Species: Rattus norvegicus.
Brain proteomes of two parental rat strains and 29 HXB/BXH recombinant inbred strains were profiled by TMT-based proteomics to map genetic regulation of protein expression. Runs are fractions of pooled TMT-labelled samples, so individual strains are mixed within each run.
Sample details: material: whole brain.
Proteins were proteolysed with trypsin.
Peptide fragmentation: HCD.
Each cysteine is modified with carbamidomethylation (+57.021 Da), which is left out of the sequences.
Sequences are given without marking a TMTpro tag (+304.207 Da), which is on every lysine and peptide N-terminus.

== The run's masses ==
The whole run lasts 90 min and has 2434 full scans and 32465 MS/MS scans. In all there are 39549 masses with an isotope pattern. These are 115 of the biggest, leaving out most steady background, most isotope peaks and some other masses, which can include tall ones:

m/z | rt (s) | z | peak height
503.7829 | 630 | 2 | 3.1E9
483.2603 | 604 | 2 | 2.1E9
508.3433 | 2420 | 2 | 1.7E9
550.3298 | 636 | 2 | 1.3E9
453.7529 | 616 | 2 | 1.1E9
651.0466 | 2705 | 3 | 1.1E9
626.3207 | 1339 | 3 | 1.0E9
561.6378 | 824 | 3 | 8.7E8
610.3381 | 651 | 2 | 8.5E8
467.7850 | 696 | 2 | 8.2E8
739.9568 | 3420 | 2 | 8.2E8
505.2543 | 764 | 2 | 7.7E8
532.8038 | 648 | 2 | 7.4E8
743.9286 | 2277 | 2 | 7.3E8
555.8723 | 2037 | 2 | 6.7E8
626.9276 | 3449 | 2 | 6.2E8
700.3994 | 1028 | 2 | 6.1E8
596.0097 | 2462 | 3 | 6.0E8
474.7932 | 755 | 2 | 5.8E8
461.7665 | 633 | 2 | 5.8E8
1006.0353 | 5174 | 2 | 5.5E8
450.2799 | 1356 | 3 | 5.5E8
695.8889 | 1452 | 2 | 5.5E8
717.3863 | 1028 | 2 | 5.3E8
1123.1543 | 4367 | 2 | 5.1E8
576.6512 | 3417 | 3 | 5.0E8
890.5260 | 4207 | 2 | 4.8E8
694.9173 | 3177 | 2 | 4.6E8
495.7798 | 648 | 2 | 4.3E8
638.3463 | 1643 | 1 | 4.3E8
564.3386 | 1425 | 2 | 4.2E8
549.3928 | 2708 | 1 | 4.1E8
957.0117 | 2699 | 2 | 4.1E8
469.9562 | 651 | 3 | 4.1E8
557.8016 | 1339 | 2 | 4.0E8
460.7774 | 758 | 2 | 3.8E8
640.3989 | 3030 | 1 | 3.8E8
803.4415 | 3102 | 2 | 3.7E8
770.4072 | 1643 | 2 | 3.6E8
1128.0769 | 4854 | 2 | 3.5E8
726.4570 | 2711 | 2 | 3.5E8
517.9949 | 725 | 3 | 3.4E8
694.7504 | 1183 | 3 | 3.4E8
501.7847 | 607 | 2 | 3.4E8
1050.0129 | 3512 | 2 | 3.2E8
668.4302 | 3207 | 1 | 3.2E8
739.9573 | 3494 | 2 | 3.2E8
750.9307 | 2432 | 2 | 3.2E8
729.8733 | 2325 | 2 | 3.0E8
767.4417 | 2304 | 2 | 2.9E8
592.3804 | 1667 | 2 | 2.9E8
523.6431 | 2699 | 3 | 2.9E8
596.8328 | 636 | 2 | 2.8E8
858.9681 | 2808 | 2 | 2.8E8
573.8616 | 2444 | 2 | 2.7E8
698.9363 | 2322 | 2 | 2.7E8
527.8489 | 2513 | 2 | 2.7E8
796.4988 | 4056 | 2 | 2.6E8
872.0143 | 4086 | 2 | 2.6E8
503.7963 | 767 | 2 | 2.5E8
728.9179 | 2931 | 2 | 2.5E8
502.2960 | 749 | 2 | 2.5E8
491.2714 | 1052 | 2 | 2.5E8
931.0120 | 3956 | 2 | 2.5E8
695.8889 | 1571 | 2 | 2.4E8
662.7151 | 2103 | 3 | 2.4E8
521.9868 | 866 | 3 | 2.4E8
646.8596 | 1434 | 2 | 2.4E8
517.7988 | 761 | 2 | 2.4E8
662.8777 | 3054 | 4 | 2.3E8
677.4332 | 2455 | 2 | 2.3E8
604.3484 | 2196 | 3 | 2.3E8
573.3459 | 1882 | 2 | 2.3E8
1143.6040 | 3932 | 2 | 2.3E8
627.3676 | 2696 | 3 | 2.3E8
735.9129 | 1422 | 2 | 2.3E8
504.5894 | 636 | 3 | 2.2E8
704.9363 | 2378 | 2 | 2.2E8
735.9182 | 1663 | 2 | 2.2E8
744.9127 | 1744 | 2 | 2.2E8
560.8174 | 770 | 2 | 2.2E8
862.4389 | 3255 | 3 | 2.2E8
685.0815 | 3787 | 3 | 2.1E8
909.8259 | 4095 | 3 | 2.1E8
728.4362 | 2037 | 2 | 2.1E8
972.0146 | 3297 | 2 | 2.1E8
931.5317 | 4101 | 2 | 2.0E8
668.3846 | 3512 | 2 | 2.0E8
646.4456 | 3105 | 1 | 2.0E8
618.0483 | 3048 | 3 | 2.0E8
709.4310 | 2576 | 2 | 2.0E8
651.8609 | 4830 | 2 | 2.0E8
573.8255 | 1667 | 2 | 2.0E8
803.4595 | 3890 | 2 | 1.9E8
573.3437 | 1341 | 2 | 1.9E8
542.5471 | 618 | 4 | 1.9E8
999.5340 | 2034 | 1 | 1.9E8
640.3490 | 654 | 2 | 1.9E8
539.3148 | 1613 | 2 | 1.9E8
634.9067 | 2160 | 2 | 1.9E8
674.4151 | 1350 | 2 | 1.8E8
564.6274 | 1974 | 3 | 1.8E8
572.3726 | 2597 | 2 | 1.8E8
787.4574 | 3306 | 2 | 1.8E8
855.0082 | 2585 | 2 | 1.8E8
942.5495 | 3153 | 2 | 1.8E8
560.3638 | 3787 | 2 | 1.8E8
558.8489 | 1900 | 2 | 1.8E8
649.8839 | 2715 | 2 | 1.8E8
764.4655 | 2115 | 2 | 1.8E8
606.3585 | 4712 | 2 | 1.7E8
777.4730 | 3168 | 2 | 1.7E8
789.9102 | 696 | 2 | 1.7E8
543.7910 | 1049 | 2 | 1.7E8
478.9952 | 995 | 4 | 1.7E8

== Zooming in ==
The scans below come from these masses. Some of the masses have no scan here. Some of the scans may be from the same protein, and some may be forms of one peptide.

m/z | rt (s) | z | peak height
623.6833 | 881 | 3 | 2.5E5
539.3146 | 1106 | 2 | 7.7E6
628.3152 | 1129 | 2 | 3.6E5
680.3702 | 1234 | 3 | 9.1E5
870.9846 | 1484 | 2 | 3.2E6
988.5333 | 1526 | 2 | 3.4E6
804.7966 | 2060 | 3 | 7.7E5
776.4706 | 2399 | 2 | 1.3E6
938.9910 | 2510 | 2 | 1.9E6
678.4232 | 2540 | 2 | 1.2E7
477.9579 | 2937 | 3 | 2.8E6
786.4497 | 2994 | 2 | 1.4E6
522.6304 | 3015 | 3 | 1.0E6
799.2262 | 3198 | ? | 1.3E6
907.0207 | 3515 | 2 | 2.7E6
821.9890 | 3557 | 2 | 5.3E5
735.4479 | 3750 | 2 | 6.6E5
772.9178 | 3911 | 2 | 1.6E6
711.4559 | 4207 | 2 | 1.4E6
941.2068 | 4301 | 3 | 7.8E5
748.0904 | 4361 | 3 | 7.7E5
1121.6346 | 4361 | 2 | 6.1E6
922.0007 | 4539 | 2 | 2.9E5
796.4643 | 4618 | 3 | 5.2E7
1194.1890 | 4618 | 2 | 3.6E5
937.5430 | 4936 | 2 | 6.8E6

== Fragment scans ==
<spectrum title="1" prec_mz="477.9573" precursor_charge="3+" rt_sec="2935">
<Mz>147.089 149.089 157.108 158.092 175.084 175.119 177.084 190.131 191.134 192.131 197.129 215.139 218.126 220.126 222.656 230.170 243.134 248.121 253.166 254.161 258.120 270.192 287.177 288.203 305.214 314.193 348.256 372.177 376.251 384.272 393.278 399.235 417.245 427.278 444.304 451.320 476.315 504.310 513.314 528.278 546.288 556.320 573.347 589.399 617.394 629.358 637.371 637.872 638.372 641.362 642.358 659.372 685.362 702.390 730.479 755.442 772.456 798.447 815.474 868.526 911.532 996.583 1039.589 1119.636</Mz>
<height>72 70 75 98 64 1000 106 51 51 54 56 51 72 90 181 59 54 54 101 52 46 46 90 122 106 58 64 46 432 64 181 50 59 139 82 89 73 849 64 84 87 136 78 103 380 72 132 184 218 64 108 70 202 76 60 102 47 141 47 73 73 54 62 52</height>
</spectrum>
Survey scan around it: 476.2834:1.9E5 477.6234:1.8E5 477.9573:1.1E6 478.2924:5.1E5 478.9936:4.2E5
Peptide call: AQLLEELRR
Reliability: high, 99%
From: PNKD metallo-beta-lactamase domain containing (Pnkd, D3ZXB0)
Identified fragments:
y1-H2O: 157.108
y1-NH3: 158.092
y1: 175.119
int LE-CO: 215.139
y3++: 222.656
int LE: 243.134
int LR: 270.192
y4++: 287.177
tag ion: 305.214
y2-NH3: 314.193
a1: 348.256
int LEE: 372.177
b1: 376.251
y6-H2O++: 399.235
y3-NH3: 427.278
y3: 444.304
a2: 476.315
b2: 504.310
int EELR: 528.278
y4-NH3: 556.320
y4: 573.347
a3: 589.399
b3: 617.394
y5-NH3: 685.362
y5: 702.390
b4: 730.479
y6-NH3: 798.447
y6: 815.474
y7-NH3: 911.532
y8-NH3: 1039.589

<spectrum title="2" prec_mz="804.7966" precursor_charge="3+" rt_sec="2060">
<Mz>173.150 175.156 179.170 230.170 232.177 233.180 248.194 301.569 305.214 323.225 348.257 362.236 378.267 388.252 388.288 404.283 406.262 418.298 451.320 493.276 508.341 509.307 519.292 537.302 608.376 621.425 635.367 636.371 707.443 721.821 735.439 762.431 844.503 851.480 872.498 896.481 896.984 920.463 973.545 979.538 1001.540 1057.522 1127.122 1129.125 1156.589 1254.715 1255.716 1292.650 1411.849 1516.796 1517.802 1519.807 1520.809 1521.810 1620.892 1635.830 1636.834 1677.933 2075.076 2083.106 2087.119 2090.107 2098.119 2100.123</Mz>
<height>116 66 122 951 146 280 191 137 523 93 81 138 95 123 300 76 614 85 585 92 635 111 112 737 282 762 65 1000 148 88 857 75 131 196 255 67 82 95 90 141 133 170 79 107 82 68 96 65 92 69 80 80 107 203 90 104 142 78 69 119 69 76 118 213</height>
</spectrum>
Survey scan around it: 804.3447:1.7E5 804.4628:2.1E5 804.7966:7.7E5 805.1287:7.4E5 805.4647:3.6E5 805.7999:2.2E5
Peptide call: TMVVHEKQDDLGK
Reliability: high, 99%
From: Superoxide dismutase [Cu-Zn] (Sod1, P07632)
Identified fragments:
tag ion: 305.214
a1: 378.267
b1: 406.262
y1: 451.320
y2: 508.341
a2: 509.307
b2-H2O: 519.292
b2: 537.302
a3: 608.376
y3: 621.425
b3: 636.371
a4: 707.443
b4: 735.439
y8-NH3++: 762.431
a5: 844.503
y5: 851.480
b5: 872.498
b10++: 896.481
b10++ 13C: 896.984
a6: 973.545
y6: 979.538
b6: 1001.540
y7: 1411.849
y9: 1677.933

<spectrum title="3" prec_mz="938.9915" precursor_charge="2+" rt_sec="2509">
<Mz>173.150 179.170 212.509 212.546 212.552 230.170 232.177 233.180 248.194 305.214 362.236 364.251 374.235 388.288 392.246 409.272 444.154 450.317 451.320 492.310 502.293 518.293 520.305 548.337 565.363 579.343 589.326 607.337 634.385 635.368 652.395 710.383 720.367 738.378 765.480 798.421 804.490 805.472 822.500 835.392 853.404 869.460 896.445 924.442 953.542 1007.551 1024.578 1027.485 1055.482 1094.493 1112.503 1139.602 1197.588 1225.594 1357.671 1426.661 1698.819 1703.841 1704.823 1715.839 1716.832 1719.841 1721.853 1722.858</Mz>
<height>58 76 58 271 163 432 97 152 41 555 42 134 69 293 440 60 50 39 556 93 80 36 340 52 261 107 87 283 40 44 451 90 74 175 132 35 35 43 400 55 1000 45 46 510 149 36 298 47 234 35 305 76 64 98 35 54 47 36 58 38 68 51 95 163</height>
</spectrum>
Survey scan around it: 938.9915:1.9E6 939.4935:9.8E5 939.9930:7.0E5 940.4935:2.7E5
Peptide call: SQSMDAMGLSNK
Reliability: high, 99%
From: Rap1 GTPase-activating protein (Rap1gap, A0A8I5ZN32)
Identified fragments:
tag ion: 305.214
a1: 364.251
b1: 392.246
y1: 451.320
a2: 492.310
b2-H2O: 502.293
b2: 520.305
y2-NH3: 548.337
y2: 565.363
a3: 579.343
b3-H2O: 589.326
b3: 607.337
y3-H2O: 634.385
y3-NH3: 635.368
y3: 652.395
a4: 710.383
b4-H2O: 720.367
b4: 738.378
y4: 765.480
y5-H2O: 804.490
y5-NH3: 805.472
y5: 822.500
b5-H2O: 835.392
b5: 853.404
a6: 896.445
b6: 924.442
y6: 953.542
y7-NH3: 1007.551
y7: 1024.578
a7: 1027.485
b7: 1055.482
b8-H2O: 1094.493
b8: 1112.503
y8: 1139.602
a9: 1197.588
b9: 1225.594
y10: 1357.671
b11: 1426.661

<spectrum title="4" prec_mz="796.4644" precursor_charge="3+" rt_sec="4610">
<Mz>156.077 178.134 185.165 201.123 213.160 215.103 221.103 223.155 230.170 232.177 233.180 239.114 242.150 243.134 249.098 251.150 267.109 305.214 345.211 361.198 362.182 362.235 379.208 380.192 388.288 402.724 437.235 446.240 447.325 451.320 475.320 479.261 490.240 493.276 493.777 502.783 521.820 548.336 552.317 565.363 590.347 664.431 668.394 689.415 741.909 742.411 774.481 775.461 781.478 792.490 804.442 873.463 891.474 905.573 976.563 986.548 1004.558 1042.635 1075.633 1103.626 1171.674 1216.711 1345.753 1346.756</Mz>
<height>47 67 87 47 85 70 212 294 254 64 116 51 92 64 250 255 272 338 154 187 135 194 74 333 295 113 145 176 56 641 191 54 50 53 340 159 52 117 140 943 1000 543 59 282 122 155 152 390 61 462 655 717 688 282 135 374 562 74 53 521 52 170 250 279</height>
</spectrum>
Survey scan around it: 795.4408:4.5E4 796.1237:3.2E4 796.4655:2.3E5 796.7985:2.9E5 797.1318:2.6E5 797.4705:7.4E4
Peptide call: GLDVDSLVIEHIQVNK
Reliability: high, 99%
From: Large ribosomal subunit protein uL22 (Rpl17, P24049)
Identified fragments:
int LV-CO: 185.165
int SL: 201.123
int LV: 213.160
int DV: 215.103
int HI-CO: 223.155
int EH-CO: 239.114
int IQ: 242.150
int IE: 243.134
int EH-H2O: 249.098
int HI: 251.150
int EH: 267.109
tag ion: 305.214
int IEH-H2O: 362.182
b1: 362.235
int HIQ: 379.208
int IEH: 380.192
a2: 447.325
y1: 451.320
b2: 475.320
int VIEH: 479.261
int IEHI: 493.276
y6++: 521.820
y2-NH3: 548.336
y2: 565.363
b3: 590.347
y3: 664.431
b4: 689.415
b11++: 741.909
b11++ 13C: 742.411
y4-H2O: 774.481
y4-NH3: 775.461
y4: 792.490
b5: 804.442
b6-H2O: 873.463
b6: 891.474
y5: 905.573
a7: 976.563
b7-H2O: 986.548
b7: 1004.558
y6: 1042.635
a8: 1075.633
b8: 1103.626
y7: 1171.674
b9: 1216.711
b10: 1345.753
b10 13C: 1346.756

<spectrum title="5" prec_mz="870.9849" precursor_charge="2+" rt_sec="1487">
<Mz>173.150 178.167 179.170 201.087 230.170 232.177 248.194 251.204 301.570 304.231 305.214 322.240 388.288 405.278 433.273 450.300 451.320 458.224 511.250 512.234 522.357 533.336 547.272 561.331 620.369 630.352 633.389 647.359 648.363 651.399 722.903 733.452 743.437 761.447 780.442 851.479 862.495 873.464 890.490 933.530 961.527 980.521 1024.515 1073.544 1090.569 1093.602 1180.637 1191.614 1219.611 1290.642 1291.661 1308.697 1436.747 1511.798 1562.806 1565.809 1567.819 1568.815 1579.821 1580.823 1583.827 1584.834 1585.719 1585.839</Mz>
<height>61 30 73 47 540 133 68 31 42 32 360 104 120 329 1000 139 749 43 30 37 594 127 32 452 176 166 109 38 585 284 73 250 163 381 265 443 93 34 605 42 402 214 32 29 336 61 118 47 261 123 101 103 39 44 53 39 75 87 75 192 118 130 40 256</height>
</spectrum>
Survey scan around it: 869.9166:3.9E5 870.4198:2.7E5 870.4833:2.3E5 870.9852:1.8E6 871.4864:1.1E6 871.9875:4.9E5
Peptide call: QQSLEAEEAK
Reliability: high, 99%
From: Drebrin (Dbn1, Q07266)
Identified fragments:
int EA: 201.087
tag ion: 305.214
a1: 405.278
b1: 433.273
y1: 451.320
int QSLE: 458.224
y2: 522.357
a2: 533.336
b2: 561.331
a3: 620.369
b3-H2O: 630.352
y3-H2O: 633.389
b3: 648.363
y3: 651.399
a4: 733.452
b4-H2O: 743.437
b4: 761.447
y4: 780.442
y5: 851.479
a5: 862.495
b5-NH3: 873.464
b5: 890.490
a6: 933.530
b6: 961.527
y6: 980.521
b7-NH3: 1073.544
b7: 1090.569
y7: 1093.602
y8: 1180.637
a8: 1191.614
b8: 1219.611
b9: 1290.642
y9-NH3: 1291.661
y9: 1308.697

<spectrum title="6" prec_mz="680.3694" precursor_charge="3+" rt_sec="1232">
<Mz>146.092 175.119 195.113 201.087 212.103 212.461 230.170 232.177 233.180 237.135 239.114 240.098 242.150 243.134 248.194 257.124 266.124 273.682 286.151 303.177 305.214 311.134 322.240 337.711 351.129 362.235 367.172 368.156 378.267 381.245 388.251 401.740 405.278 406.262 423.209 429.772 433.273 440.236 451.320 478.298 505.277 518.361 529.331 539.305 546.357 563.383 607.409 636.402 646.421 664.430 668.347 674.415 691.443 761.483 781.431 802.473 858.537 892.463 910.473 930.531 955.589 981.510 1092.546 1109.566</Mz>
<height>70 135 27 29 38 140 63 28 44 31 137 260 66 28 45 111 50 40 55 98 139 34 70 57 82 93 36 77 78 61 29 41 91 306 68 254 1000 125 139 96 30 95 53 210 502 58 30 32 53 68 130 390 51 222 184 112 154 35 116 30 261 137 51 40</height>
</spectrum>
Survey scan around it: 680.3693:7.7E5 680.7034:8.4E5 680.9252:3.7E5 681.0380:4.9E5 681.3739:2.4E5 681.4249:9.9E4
Peptide call: QLQQQQAELEVHQR
Reliability: high, 99%
From: Aryl hydrocarbon receptor nuclear translocator 2 (Arnt2, Q78E60)
Identified fragments:
y1: 175.119
int AE: 201.087
int VH: 237.135
int LQ: 242.150
int EL: 243.134
int QQ: 257.124
int HQ: 266.124
y2-NH3: 286.151
y2: 303.177
tag ion: 305.214
a1: 405.278
y3-NH3: 423.209
b1: 433.273
y3: 440.236
a2: 518.361
b2-NH3: 529.331
y4: 539.305
b2: 546.357
a3: 646.421
y5: 668.347
b3: 674.415
y6: 781.431
b4: 802.473
y7-H2O: 892.463
y7: 910.473
b5: 930.531
y8: 981.510
y9-NH3: 1092.546
y9: 1109.566

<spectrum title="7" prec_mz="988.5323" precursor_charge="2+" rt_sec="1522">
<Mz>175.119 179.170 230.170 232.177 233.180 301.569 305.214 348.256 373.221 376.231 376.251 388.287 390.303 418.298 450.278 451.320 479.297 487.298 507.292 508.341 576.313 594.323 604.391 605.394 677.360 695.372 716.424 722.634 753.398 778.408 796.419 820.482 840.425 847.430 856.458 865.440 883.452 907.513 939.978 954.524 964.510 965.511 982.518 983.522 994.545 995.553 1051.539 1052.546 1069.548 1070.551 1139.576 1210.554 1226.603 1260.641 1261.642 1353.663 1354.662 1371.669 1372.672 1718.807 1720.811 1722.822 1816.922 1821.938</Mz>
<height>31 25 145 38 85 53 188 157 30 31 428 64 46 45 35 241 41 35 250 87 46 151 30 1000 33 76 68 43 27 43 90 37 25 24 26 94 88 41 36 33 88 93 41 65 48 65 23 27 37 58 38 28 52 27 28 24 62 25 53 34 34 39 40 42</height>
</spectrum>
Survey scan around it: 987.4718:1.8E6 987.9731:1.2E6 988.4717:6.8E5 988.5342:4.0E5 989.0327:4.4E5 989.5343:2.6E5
Peptide call: AMSTTSVSSSQPGK
Reliability: high, 99%
From: Drebrin-like protein (Dbnl, Q9JHL4)
Identified fragments:
tag ion: 305.214
a1: 348.256
b1: 376.251
y1: 451.320
a2: 479.297
b2: 507.292
y2: 508.341
b3-H2O: 576.313
b3: 594.323
y3: 605.394
b4-H2O: 677.360
b4: 695.372
y4-NH3: 716.424
b5-H2O: 778.408
b5: 796.419
y5: 820.482
b6-H2O: 865.440
b6: 883.452
y6: 907.513
a7: 954.524
b7-H2O: 964.510
b7-H2O 13C: 965.511
b7: 982.518
y7: 994.545
b8-H2O: 1051.539
b8-H2O 13C: 1052.546
b8: 1069.548
b11-H2O: 1353.663
b11: 1371.669

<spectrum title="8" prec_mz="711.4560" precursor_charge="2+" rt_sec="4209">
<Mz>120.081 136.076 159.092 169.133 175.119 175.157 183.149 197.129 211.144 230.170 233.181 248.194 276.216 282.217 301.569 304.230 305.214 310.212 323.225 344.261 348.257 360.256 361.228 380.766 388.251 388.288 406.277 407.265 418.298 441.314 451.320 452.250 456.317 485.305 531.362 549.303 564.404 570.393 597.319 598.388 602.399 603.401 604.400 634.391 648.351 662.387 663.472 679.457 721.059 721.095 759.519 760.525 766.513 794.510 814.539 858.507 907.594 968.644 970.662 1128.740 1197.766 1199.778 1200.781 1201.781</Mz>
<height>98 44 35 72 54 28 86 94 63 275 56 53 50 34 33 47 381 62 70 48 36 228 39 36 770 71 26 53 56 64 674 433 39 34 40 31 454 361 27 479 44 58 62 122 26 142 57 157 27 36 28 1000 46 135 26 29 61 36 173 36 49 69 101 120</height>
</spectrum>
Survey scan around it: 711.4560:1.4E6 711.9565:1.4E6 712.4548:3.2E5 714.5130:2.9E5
Peptide call: M(ox)PIPVIK
Reliability: high, 99%
From: Fumarate hydratase, mitochondrial (Fh, P14408)
Identified fragments:
tag ion: 305.214
int IPV: 310.212
y4++: 380.766
int PIPV: 407.265
y1: 451.320
b1: 452.250
b2-CH4SO: 485.305
b2: 549.303
y2: 564.404
b3-CH4SO: 598.388
a3: 634.391
b3: 662.387
y3: 663.472
prec-CH4SO++: 679.457
y4: 760.525
b5-CH4SO: 794.510
b5: 858.507
b6-CH4SO: 907.594
y6: 970.662

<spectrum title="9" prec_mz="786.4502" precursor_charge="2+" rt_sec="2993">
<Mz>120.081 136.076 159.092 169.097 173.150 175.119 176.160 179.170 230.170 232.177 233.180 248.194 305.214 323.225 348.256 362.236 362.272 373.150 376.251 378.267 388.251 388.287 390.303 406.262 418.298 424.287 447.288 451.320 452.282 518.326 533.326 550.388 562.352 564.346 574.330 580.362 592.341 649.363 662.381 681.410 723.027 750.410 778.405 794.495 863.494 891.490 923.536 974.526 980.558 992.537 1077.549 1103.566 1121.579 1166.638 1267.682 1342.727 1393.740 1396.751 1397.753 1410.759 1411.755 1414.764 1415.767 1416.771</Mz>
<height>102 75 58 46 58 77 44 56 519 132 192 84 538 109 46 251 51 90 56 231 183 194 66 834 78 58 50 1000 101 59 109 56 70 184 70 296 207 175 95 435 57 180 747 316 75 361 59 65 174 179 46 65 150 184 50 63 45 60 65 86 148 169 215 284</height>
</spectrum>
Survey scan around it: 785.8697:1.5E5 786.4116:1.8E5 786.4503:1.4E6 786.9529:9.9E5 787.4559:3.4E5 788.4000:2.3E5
Peptide call: TWGELTEK
Reliability: high, 99%
From: FK506-binding protein-like (Fkbpl, Q6MG81)
Identified fragments:
imm(W): 159.092
tag ion: 305.214
int WGE: 373.150
a1: 378.267
b1: 406.262
y1: 451.320
y2-H2O: 562.352
a2: 564.346
b2-H2O: 574.330
y2: 580.362
b2: 592.341
b3: 649.363
y3: 681.410
a4: 750.410
b4: 778.405
y4: 794.495
a5: 863.494
b5: 891.490
y5: 923.536
b6-H2O: 974.526
y6: 980.558
b6: 992.537
b7-H2O: 1103.566
b7: 1121.579
y7: 1166.638

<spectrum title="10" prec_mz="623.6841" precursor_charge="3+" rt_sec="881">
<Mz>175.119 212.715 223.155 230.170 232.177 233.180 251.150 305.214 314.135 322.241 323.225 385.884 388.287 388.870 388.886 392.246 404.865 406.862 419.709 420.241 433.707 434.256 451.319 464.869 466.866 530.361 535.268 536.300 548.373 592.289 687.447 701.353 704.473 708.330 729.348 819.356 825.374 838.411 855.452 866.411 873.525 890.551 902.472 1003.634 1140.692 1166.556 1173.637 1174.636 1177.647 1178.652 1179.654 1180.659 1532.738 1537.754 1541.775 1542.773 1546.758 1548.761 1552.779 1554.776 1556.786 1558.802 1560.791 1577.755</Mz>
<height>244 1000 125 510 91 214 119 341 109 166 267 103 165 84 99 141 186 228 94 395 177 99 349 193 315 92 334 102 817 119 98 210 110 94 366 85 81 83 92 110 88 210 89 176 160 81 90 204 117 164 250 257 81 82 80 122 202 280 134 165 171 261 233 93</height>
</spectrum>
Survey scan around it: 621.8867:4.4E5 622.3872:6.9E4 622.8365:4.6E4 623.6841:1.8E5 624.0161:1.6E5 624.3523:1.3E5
Peptide call: DDGHHIWRPK
Reliability: high, 99%
From: Diacylglycerol kinase alpha (Dgka, P51556)
Identified fragments:
tag ion: 305.214
a1: 392.246
b1: 420.241
b5++: 433.707
y1: 451.319
y2-H2O: 530.361
b2: 535.268
y2: 548.373
b3: 592.289
y3-NH3: 687.447
b9-NH3++: 701.353
y3: 704.473
b4: 729.348
a5: 838.411
b5: 866.411
y4-NH3: 873.525
y4: 890.551
y5: 1003.634
y6: 1140.692

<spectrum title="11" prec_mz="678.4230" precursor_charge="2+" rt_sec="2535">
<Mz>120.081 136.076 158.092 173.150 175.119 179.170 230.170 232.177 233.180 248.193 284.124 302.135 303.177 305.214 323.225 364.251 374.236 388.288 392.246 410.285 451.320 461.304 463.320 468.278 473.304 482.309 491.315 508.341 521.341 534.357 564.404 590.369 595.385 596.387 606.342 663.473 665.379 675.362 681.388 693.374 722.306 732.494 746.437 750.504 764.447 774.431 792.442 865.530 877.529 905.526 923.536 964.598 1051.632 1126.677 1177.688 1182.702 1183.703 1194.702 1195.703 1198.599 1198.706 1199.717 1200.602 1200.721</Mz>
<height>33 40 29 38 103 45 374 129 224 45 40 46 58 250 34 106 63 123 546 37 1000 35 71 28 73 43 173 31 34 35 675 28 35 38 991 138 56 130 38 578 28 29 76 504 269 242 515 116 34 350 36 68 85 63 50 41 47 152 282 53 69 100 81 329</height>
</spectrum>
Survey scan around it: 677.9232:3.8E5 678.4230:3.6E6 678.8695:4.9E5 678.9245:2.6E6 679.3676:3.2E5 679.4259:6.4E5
Peptide call: SVDSVLK
Reliability: medium, 70%
Identified fragments:
int VDS-H2O: 284.124
int VDS: 302.135
tag ion: 305.214
a1: 364.251
b1: 392.246
y1: 451.320
a2: 463.320
b2-H2O: 473.304
b2: 491.315
y2: 564.404
b3: 606.342
y3: 663.473
a4: 665.379
b4-H2O: 675.362
b4: 693.374
y4-H2O: 732.494
y4: 750.504
a5: 764.447
b5-H2O: 774.431
b5: 792.442
y5: 865.530
a6: 877.529
b6: 905.526
y6: 964.598

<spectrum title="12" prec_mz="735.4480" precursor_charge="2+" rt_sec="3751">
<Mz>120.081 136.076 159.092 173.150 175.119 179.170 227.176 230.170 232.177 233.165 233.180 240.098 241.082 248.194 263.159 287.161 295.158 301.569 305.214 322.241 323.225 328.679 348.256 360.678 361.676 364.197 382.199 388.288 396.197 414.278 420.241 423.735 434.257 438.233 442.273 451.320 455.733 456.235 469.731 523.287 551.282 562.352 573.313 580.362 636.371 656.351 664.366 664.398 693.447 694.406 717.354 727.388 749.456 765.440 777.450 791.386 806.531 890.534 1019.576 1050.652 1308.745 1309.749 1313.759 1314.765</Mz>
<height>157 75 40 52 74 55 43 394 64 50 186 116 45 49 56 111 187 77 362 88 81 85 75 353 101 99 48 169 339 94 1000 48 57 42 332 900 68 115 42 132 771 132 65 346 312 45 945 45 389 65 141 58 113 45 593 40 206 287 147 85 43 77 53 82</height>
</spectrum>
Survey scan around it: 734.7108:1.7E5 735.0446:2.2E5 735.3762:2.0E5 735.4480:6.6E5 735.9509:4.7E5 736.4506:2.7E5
Peptide call: DMIILEK
Reliability: high, 98%
From: Mitochondrial calcium uniporter regulator 1 (Mcur1, A0ABK0M9Y2)
Identified fragments:
int II: 227.176
tag ion: 305.214
b1: 420.241
y1: 451.320
a2: 523.287
b2: 551.282
y2-H2O: 562.352
y2: 580.362
a3: 636.371
b3: 664.366
y3: 693.447
a4: 749.456
b4: 777.450
y4: 806.531
b5: 890.534
b6: 1019.576
y6: 1050.652

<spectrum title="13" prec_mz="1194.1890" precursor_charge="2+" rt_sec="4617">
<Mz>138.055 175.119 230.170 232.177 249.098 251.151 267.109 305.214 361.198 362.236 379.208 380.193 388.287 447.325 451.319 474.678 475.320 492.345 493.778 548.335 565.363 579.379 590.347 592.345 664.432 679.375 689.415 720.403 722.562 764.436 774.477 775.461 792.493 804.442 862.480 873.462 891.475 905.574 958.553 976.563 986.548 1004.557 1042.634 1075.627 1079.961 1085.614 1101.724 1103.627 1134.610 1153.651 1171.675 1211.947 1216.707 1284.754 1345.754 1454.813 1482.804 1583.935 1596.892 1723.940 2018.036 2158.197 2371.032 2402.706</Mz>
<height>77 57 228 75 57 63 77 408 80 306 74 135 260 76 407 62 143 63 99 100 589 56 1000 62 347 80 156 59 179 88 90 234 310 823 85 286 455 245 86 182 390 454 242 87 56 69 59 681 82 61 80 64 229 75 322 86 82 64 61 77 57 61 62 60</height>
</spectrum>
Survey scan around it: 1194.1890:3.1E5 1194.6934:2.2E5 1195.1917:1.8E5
Same neutral mass as scan 4, in a different charge state and at about the same time. The peaks in common include that scan's b10, y1, y2, y3, y4, y5, y6 and y7.
Peptide call: GLDVDSLVIEHIQVNK
Reliability: high, 99%
From: Large ribosomal subunit protein uL22 (Rpl17, P24049)
Identified fragments:
int EH-H2O: 249.098
int HI: 251.151
int EH: 267.109
tag ion: 305.214
b1: 362.236
int HIQ: 379.208
int IEH: 380.193
a2: 447.325
y1: 451.319
b2: 475.320
y2-NH3: 548.335
y2: 565.363
b3: 590.347
y3: 664.432
b4: 689.415
y4-H2O: 774.477
y4-NH3: 775.461
y4: 792.493
b5: 804.442
b13++: 862.480
b6-H2O: 873.462
b6: 891.475
y5: 905.574
a7: 976.563
b7-H2O: 986.548
b7: 1004.557
y6: 1042.634
a8: 1075.627
b8-H2O: 1085.614
b8: 1103.627
y7: 1171.675
b9: 1216.707
y8: 1284.754
b10: 1345.754
a11: 1454.813
b11: 1482.804
y11: 1583.935
b13: 1723.940

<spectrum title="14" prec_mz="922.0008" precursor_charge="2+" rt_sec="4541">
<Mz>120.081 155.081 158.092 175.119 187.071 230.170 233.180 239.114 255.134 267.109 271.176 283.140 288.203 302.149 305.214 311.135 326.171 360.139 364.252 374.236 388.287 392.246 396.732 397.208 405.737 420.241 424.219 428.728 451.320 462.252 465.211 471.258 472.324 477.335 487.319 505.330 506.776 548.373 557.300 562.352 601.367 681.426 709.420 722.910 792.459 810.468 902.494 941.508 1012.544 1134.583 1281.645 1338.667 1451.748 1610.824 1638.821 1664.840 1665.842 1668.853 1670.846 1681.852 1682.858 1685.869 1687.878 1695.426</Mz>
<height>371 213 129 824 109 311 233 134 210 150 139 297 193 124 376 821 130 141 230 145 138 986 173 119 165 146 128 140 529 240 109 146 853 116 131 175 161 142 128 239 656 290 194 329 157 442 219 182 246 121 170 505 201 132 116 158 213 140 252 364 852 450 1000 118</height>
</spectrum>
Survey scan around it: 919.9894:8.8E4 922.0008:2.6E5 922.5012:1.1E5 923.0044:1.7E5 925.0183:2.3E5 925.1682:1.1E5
Peptide call: SLGFTMATEEAIIR
Reliability: high, 99%
From: Major vault protein (Mvp, A6I9J8)
Identified fragments:
imm(F): 120.081
y1-NH3: 158.092
y1: 175.119
y2-NH3: 271.176
y2: 288.203
tag ion: 305.214
int TEE: 360.139
a1: 364.252
b1: 392.246
y4: 472.324
a2: 477.335
b2-H2O: 487.319
b2: 505.330
b3: 562.352
y5: 601.367
a4: 681.426
b4: 709.420
b5-H2O: 792.459
b5: 810.468
y8: 902.494
b6: 941.508
b7: 1012.544
y10: 1134.583
y11: 1281.645
y12: 1338.667
y13: 1451.748

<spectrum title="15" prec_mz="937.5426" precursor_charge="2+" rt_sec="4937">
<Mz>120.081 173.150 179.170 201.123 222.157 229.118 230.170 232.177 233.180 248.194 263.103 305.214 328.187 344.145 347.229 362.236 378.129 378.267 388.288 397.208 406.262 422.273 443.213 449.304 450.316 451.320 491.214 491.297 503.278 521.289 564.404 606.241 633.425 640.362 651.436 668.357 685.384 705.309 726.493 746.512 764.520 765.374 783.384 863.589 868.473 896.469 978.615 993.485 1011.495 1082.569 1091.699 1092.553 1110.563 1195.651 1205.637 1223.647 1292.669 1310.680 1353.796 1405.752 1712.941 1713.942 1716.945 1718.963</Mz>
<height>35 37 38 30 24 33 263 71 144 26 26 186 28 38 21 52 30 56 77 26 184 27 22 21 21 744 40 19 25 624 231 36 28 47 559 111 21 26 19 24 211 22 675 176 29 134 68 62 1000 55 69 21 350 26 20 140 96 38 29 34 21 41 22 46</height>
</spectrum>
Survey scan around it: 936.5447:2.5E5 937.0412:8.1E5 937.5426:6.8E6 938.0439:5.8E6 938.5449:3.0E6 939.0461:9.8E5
Peptide call: TDFDLDVISLK
Reliability: high, 99%
From: Glutamate receptor ionotropic, kainate 2 (Grik2, P42260)
Identified fragments:
imm(F): 120.081
int IS: 201.123
int DL: 229.118
int DF: 263.103
tag ion: 305.214
int LDV: 328.187
int DLD: 344.145
int DFD: 378.129
a1: 378.267
b1: 406.262
int DLDV: 443.213
y1: 451.320
int DFDL: 491.214
b2-H2O: 503.278
b2: 521.289
y2: 564.404
y3-H2O: 633.425
a3: 640.362
y3: 651.436
b3: 668.357
y4-H2O: 746.512
y4: 764.520
b4-H2O: 765.374
b4: 783.384
y5: 863.589
a5: 868.473
b5: 896.469
y6: 978.615
b6-H2O: 993.485
b6: 1011.495
a7: 1082.569
y7: 1091.699
b7-H2O: 1092.553
b7: 1110.563
a8: 1195.651
b8-H2O: 1205.637
b8: 1223.647
b9-H2O: 1292.669
b9: 1310.680
y9: 1353.796
b10-H2O: 1405.752

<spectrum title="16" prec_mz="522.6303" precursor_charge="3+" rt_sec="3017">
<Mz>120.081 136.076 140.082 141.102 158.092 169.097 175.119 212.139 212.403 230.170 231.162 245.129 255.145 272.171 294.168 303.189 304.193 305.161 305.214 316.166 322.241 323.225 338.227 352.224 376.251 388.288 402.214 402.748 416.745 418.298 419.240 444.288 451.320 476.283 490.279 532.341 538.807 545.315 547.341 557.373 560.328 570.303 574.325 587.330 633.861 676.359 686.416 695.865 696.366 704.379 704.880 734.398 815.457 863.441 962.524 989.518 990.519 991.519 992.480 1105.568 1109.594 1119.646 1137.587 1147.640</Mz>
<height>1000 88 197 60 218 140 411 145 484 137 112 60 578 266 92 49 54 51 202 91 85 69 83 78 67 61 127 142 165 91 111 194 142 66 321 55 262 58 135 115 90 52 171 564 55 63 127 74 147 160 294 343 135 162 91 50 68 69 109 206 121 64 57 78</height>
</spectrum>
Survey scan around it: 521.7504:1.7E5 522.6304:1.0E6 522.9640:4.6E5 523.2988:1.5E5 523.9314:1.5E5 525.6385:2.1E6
Peptide call: RLEEFPAFPR
Reliability: high, 99%
From: Sorting nexin-15 (Snx15, Q4V896)
Identified fragments:
imm(F): 120.081
int PA-CO: 141.102
y1-NH3: 158.092
int PA: 169.097
y1: 175.119
b1++: 231.162
int FP: 245.129
y2-NH3: 255.145
y2: 272.171
y5++: 294.168
tag ion: 305.214
int FPA: 316.166
b3++: 352.224
y3-NH3: 402.214
b4++: 416.745
y3: 419.240
y4: 490.279
b6++: 538.807
b2-NH3: 557.373
y5-NH3: 570.303
b7++: 574.325
y5: 587.330
b3-NH3: 686.416
y6: 734.398
b4-NH3: 815.457
y7: 863.441
b5-NH3: 962.524
y8: 992.480
y9: 1105.568
a7: 1119.646
b7: 1147.640

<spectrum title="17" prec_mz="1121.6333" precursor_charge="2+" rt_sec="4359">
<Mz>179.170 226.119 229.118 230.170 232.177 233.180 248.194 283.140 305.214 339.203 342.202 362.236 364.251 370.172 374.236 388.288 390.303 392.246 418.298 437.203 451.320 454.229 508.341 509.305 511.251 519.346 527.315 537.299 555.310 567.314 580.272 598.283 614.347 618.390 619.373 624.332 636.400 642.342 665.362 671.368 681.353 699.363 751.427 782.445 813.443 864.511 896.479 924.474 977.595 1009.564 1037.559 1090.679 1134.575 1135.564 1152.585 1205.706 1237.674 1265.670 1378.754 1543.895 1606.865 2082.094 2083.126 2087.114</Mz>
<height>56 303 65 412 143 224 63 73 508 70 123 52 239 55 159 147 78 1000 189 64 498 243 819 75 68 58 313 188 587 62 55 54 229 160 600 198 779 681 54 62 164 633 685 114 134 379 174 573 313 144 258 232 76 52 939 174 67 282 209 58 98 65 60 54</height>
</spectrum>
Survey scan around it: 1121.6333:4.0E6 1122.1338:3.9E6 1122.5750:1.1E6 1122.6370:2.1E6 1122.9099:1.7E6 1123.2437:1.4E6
Peptide call: SYSGPQIDILIDQGK
Reliability: high, 99%
From: S-formylglutathione hydrolase (Esd, B0BNE5)
Identified fragments:
int PQ: 226.119
int ID: 229.118
int GPQ: 283.140
tag ion: 305.214
int PQI: 339.203
int IDI: 342.202
a1: 364.251
int SGPQ: 370.172
b1: 392.246
y1: 451.320
int PQID: 454.229
y2: 508.341
a2: 527.315
b2-H2O: 537.299
b2: 555.310
int PQIDI: 567.314
a3: 614.347
y3-H2O: 618.390
y3-NH3: 619.373
b3-H2O: 624.332
y3: 636.400
b3: 642.342
a4: 671.368
b4-H2O: 681.353
b4: 699.363
y4: 751.427
y5: 864.511
a6: 896.479
b6: 924.474
y6: 977.595
a7: 1009.564
b7: 1037.559
y7: 1090.679
b8-H2O: 1134.575
b8-NH3: 1135.564
b8: 1152.585
y8: 1205.706
a9: 1237.674
b9: 1265.670
b10: 1378.754
y11: 1543.895
b12: 1606.865

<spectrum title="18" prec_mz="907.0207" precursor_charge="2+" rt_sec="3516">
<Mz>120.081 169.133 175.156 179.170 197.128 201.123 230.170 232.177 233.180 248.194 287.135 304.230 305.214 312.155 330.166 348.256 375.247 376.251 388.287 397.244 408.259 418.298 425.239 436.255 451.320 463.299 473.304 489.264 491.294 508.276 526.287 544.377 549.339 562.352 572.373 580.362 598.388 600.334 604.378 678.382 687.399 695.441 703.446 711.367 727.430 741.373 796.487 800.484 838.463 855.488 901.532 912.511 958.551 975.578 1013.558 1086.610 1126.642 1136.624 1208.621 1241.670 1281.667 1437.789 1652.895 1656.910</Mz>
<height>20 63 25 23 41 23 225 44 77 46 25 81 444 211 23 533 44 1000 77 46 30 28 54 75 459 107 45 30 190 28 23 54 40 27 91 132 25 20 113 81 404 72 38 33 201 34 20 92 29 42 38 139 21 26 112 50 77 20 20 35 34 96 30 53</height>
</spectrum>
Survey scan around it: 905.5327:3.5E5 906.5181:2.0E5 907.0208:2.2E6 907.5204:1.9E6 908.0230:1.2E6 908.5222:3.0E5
Peptide call: APVDITGQFEK
Reliability: high, 99%
From: Cysteine--tRNA ligase, cytoplasmic (Cars1, A6HYC6)
Identified fragments:
imm(F): 120.081
int PV-CO: 169.133
int PV: 197.128
int TGQ: 287.135
tag ion: 305.214
int PVD: 312.155
int DIT: 330.166
a1: 348.256
b1: 376.251
int PVDI: 425.239
y1: 451.320
b2: 473.304
int PVDIT: 526.287
a3: 544.377
y2-H2O: 562.352
b3: 572.373
y2: 580.362
b4: 687.399
y3: 727.430
b5: 800.484
y4-NH3: 838.463
y4: 855.488
b6: 901.532
y5: 912.511
b7: 958.551
y6: 1013.558
b8: 1086.610
y7: 1126.642
y8: 1241.670
y10: 1437.789

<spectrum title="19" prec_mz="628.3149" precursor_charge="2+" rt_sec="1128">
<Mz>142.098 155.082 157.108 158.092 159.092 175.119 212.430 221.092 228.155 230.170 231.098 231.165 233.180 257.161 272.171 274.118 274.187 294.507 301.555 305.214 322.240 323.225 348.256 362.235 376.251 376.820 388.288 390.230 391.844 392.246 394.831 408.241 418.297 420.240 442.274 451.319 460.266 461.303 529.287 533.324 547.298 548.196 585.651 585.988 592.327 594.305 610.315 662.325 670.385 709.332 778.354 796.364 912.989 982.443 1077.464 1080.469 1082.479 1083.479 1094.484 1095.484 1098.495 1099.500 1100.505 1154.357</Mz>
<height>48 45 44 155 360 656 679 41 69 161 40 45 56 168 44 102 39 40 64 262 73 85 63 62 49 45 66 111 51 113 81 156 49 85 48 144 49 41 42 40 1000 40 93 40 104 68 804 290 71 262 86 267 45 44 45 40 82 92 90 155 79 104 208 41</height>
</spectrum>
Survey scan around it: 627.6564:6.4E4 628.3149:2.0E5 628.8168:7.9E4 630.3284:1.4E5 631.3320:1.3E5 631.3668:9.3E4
Peptide call: SSDDSWVR
Reliability: high, 99%
From: Rab11 family-interacting protein 5 (Rab11fip5, A0A0G2K1W1)
Identified fragments:
y1-H2O: 157.108
y1-NH3: 158.092
imm(W): 159.092
y1: 175.119
y2-NH3: 257.161
int SW: 274.118
y2: 274.187
tag ion: 305.214
b1: 392.246
y3: 460.266
y4-H2O: 529.287
y4: 547.298
b3: 594.305
y5: 662.325
b4: 709.332
b5-H2O: 778.354
b5: 796.364
b6: 982.443

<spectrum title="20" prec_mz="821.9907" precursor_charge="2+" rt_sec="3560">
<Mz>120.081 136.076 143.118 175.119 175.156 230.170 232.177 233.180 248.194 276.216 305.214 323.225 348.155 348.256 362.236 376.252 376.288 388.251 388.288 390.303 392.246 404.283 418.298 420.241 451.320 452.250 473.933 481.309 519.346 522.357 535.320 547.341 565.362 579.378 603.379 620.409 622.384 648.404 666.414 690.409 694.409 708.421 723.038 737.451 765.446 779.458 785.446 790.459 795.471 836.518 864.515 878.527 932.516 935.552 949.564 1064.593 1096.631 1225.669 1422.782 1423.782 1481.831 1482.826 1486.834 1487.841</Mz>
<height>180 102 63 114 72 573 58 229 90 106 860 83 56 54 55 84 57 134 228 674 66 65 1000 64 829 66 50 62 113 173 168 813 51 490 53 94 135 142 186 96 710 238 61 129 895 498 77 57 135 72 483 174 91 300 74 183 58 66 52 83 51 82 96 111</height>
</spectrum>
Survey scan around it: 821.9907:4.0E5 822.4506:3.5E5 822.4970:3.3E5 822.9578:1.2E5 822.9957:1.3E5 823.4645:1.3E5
Peptide call: IEFAVAEGAK
Reliability: fairly high, 90%
From: Serine/threonine-protein kinase N2 (Pkn2, O08874)
Identified fragments:
imm(F): 120.081
tag ion: 305.214
int EFA: 348.155
a1: 390.303
b1: 418.298
y1: 451.320
a2: 519.346
y2: 522.357
b2: 547.341
y3: 579.378
a3: 666.414
y4-H2O: 690.409
b3: 694.409
y4: 708.421
a4: 737.451
b4: 765.446
y5: 779.458
a5: 836.518
b5: 864.515
y6: 878.527
b6: 935.552
y7: 949.564
b7: 1064.593
y8: 1096.631
y9: 1225.669

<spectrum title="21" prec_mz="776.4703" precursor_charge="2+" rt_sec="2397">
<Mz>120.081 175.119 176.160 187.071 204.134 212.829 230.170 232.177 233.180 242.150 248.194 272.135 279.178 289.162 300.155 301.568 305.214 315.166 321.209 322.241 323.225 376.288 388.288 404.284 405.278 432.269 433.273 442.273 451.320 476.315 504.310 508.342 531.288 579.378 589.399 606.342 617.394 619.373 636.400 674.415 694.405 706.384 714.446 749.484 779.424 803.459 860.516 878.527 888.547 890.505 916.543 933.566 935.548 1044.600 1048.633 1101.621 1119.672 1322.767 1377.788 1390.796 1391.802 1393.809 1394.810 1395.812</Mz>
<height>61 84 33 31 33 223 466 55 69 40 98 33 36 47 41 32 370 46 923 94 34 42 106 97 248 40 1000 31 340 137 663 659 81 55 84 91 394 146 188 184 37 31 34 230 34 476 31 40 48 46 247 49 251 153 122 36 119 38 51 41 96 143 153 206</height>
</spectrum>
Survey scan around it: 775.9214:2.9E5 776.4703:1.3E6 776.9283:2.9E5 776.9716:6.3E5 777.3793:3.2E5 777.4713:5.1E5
Peptide call: QALGELQGK
Reliability: high, 99%
From: FAD synthase (rCG_62600, A6J6F7)
Identified fragments:
int GE: 187.071
int LQ: 242.150
int LGE: 300.155
tag ion: 305.214
a1: 405.278
b1: 433.273
y1: 451.320
a2: 476.315
b2: 504.310
y2: 508.342
a3: 589.399
b3: 617.394
y3-NH3: 619.373
y3: 636.400
b4: 674.415
y4: 749.484
b5: 803.459
y5-H2O: 860.516
y5: 878.527
a6: 888.547
b6: 916.543
y6: 935.548
b7: 1044.600
y7: 1048.633
b8: 1101.621
y8: 1119.672

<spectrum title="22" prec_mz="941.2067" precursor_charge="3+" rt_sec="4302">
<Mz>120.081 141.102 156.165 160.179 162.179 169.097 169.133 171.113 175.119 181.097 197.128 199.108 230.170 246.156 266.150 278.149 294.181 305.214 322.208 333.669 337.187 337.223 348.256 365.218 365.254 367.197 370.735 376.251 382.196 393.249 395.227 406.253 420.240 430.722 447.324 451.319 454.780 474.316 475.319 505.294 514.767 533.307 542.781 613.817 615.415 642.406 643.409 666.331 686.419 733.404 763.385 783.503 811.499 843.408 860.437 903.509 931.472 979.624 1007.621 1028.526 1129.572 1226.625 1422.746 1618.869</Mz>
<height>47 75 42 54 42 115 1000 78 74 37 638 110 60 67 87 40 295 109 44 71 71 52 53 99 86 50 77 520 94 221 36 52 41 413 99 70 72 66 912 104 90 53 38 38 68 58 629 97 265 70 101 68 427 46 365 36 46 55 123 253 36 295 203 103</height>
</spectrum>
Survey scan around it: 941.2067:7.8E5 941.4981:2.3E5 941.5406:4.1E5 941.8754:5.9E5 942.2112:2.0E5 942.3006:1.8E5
Peptide call: AVPAPAPVPVPVPVPTPAPPPHGEAR
Reliability: high, 99%
From: Spen family transcriptional repressor (Spen, F1M816)
Identified fragments:
int PA-CO: 141.102
int PA: 169.097
int VP-CO: 169.133
int PT-CO: 171.113
y1: 175.119
int PT-H2O: 181.097
int VP: 197.128
int PT: 199.108
y2: 246.156
int PAP: 266.150
int PVP: 294.181
tag ion: 305.214
y6++: 333.669
int PAPA: 337.187
a1: 348.256
int VPAP: 365.218
int PTPA: 367.197
b1: 376.251
y7++: 382.196
int PVPV: 393.249
int PVPT: 395.227
y8++: 430.722
a2: 447.324
b2: 475.319
y10++: 514.767
int PAPAPV: 533.307
y12++: 613.817
a4: 615.415
b4: 643.409
y6: 666.331
y7: 763.385
a6: 783.503
b6: 811.499
y8-NH3: 843.408
y8: 860.437
y9: 931.472
a8: 979.624
b8: 1007.621
y10: 1028.526
y11: 1129.572
y12: 1226.625
y14: 1422.746
y16: 1618.869

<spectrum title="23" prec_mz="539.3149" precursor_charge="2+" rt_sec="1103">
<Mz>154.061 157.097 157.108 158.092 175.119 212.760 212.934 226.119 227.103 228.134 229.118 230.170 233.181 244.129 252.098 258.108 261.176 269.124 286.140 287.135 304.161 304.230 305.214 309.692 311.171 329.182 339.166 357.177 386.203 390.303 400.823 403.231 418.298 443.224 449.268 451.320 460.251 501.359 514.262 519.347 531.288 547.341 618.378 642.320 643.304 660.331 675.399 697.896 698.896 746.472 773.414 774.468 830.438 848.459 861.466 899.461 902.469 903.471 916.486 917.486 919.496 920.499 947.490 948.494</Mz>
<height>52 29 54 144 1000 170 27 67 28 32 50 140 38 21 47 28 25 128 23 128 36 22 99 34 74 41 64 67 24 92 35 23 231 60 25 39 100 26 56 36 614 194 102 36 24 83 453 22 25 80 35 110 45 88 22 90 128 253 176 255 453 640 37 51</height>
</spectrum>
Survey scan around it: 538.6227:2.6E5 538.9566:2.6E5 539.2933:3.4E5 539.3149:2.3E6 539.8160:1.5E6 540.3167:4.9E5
Peptide call: LEAGVER
Reliability: high, 99%
From: Guanine nucleotide-binding protein subunit gamma (Gng10, Q3KRE3)
Identified fragments:
int GV: 157.097
y1-H2O: 157.108
y1-NH3: 158.092
y1: 175.119
int AGV: 228.134
int VE: 229.118
int EAG: 258.108
int GVE: 286.140
y2-NH3: 287.135
y2: 304.161
tag ion: 305.214
int EAGV: 357.177
y3-NH3: 386.203
a1: 390.303
y3: 403.231
b1: 418.298
y4-NH3: 443.224
y4: 460.251
y5-NH3: 514.262
a2: 519.347
y5: 531.288
b2: 547.341
b3: 618.378
y6-H2O: 642.320
y6-NH3: 643.304
y6: 660.331
b4: 675.399
a5: 746.472
b5: 774.468

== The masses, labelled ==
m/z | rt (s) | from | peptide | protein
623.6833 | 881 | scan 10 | DDGHHIWRPK | Dgka
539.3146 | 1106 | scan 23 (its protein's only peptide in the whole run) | LEAGVER | Gng10 (rests on one peptide)
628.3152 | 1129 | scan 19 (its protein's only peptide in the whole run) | SSDDSWVR | Rab11fip5 (rests on one peptide)
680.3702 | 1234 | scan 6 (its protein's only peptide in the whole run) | QLQQQQAELEVHQR | Arnt2 (rests on one peptide)
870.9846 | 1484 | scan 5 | QQSLEAEEAK | Dbn1
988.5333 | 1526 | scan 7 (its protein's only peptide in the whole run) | AMSTTSVSSSQPGK | Dbnl (rests on one peptide)
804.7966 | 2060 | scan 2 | TMVVHEKQDDLGK | Sod1
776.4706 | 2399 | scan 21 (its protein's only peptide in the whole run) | QALGELQGK | FAD synthase (A6J6F7) (rests on one peptide)
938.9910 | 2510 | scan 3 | SQSMDAMGLSNK | Rap1gap
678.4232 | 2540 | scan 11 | SVDSVLK (uncertain) | -
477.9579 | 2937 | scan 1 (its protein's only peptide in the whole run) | AQLLEELRR | Pnkd (rests on one peptide)
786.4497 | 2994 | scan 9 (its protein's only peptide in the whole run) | TWGELTEK | Fkbpl (rests on one peptide)
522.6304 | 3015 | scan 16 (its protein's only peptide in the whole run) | RLEEFPAFPR | Snx15 (rests on one peptide)
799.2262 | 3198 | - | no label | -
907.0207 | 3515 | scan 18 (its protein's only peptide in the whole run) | APVDITGQFEK | Cars1 (rests on one peptide)
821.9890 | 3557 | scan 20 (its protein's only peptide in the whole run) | IEFAVAEGAK | Pkn2 (rests on one peptide)
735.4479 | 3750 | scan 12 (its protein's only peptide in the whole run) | DMIILEK | Mcur1 (rests on one peptide)
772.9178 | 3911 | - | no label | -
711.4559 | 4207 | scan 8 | M(ox)PIPVIK | Fh
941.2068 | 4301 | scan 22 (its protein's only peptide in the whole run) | AVPAPAPVPVPVPVPTPAPPPHGEAR | Spen (rests on one peptide)
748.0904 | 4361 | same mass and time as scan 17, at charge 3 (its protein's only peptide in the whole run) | SYSGPQIDILIDQGK | Esd (rests on one peptide)
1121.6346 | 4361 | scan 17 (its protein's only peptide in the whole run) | SYSGPQIDILIDQGK | Esd (rests on one peptide)
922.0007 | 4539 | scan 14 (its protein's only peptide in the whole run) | SLGFTMATEEAIIR | Mvp (rests on one peptide)
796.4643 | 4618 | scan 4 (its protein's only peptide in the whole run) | GLDVDSLVIEHIQVNK | Rpl17 (rests on one peptide)
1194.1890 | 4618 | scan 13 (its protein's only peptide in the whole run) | GLDVDSLVIEHIQVNK | Rpl17 (rests on one peptide)
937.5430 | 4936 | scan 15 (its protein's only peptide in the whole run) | TDFDLDVISLK | Grik2 (rests on one peptide)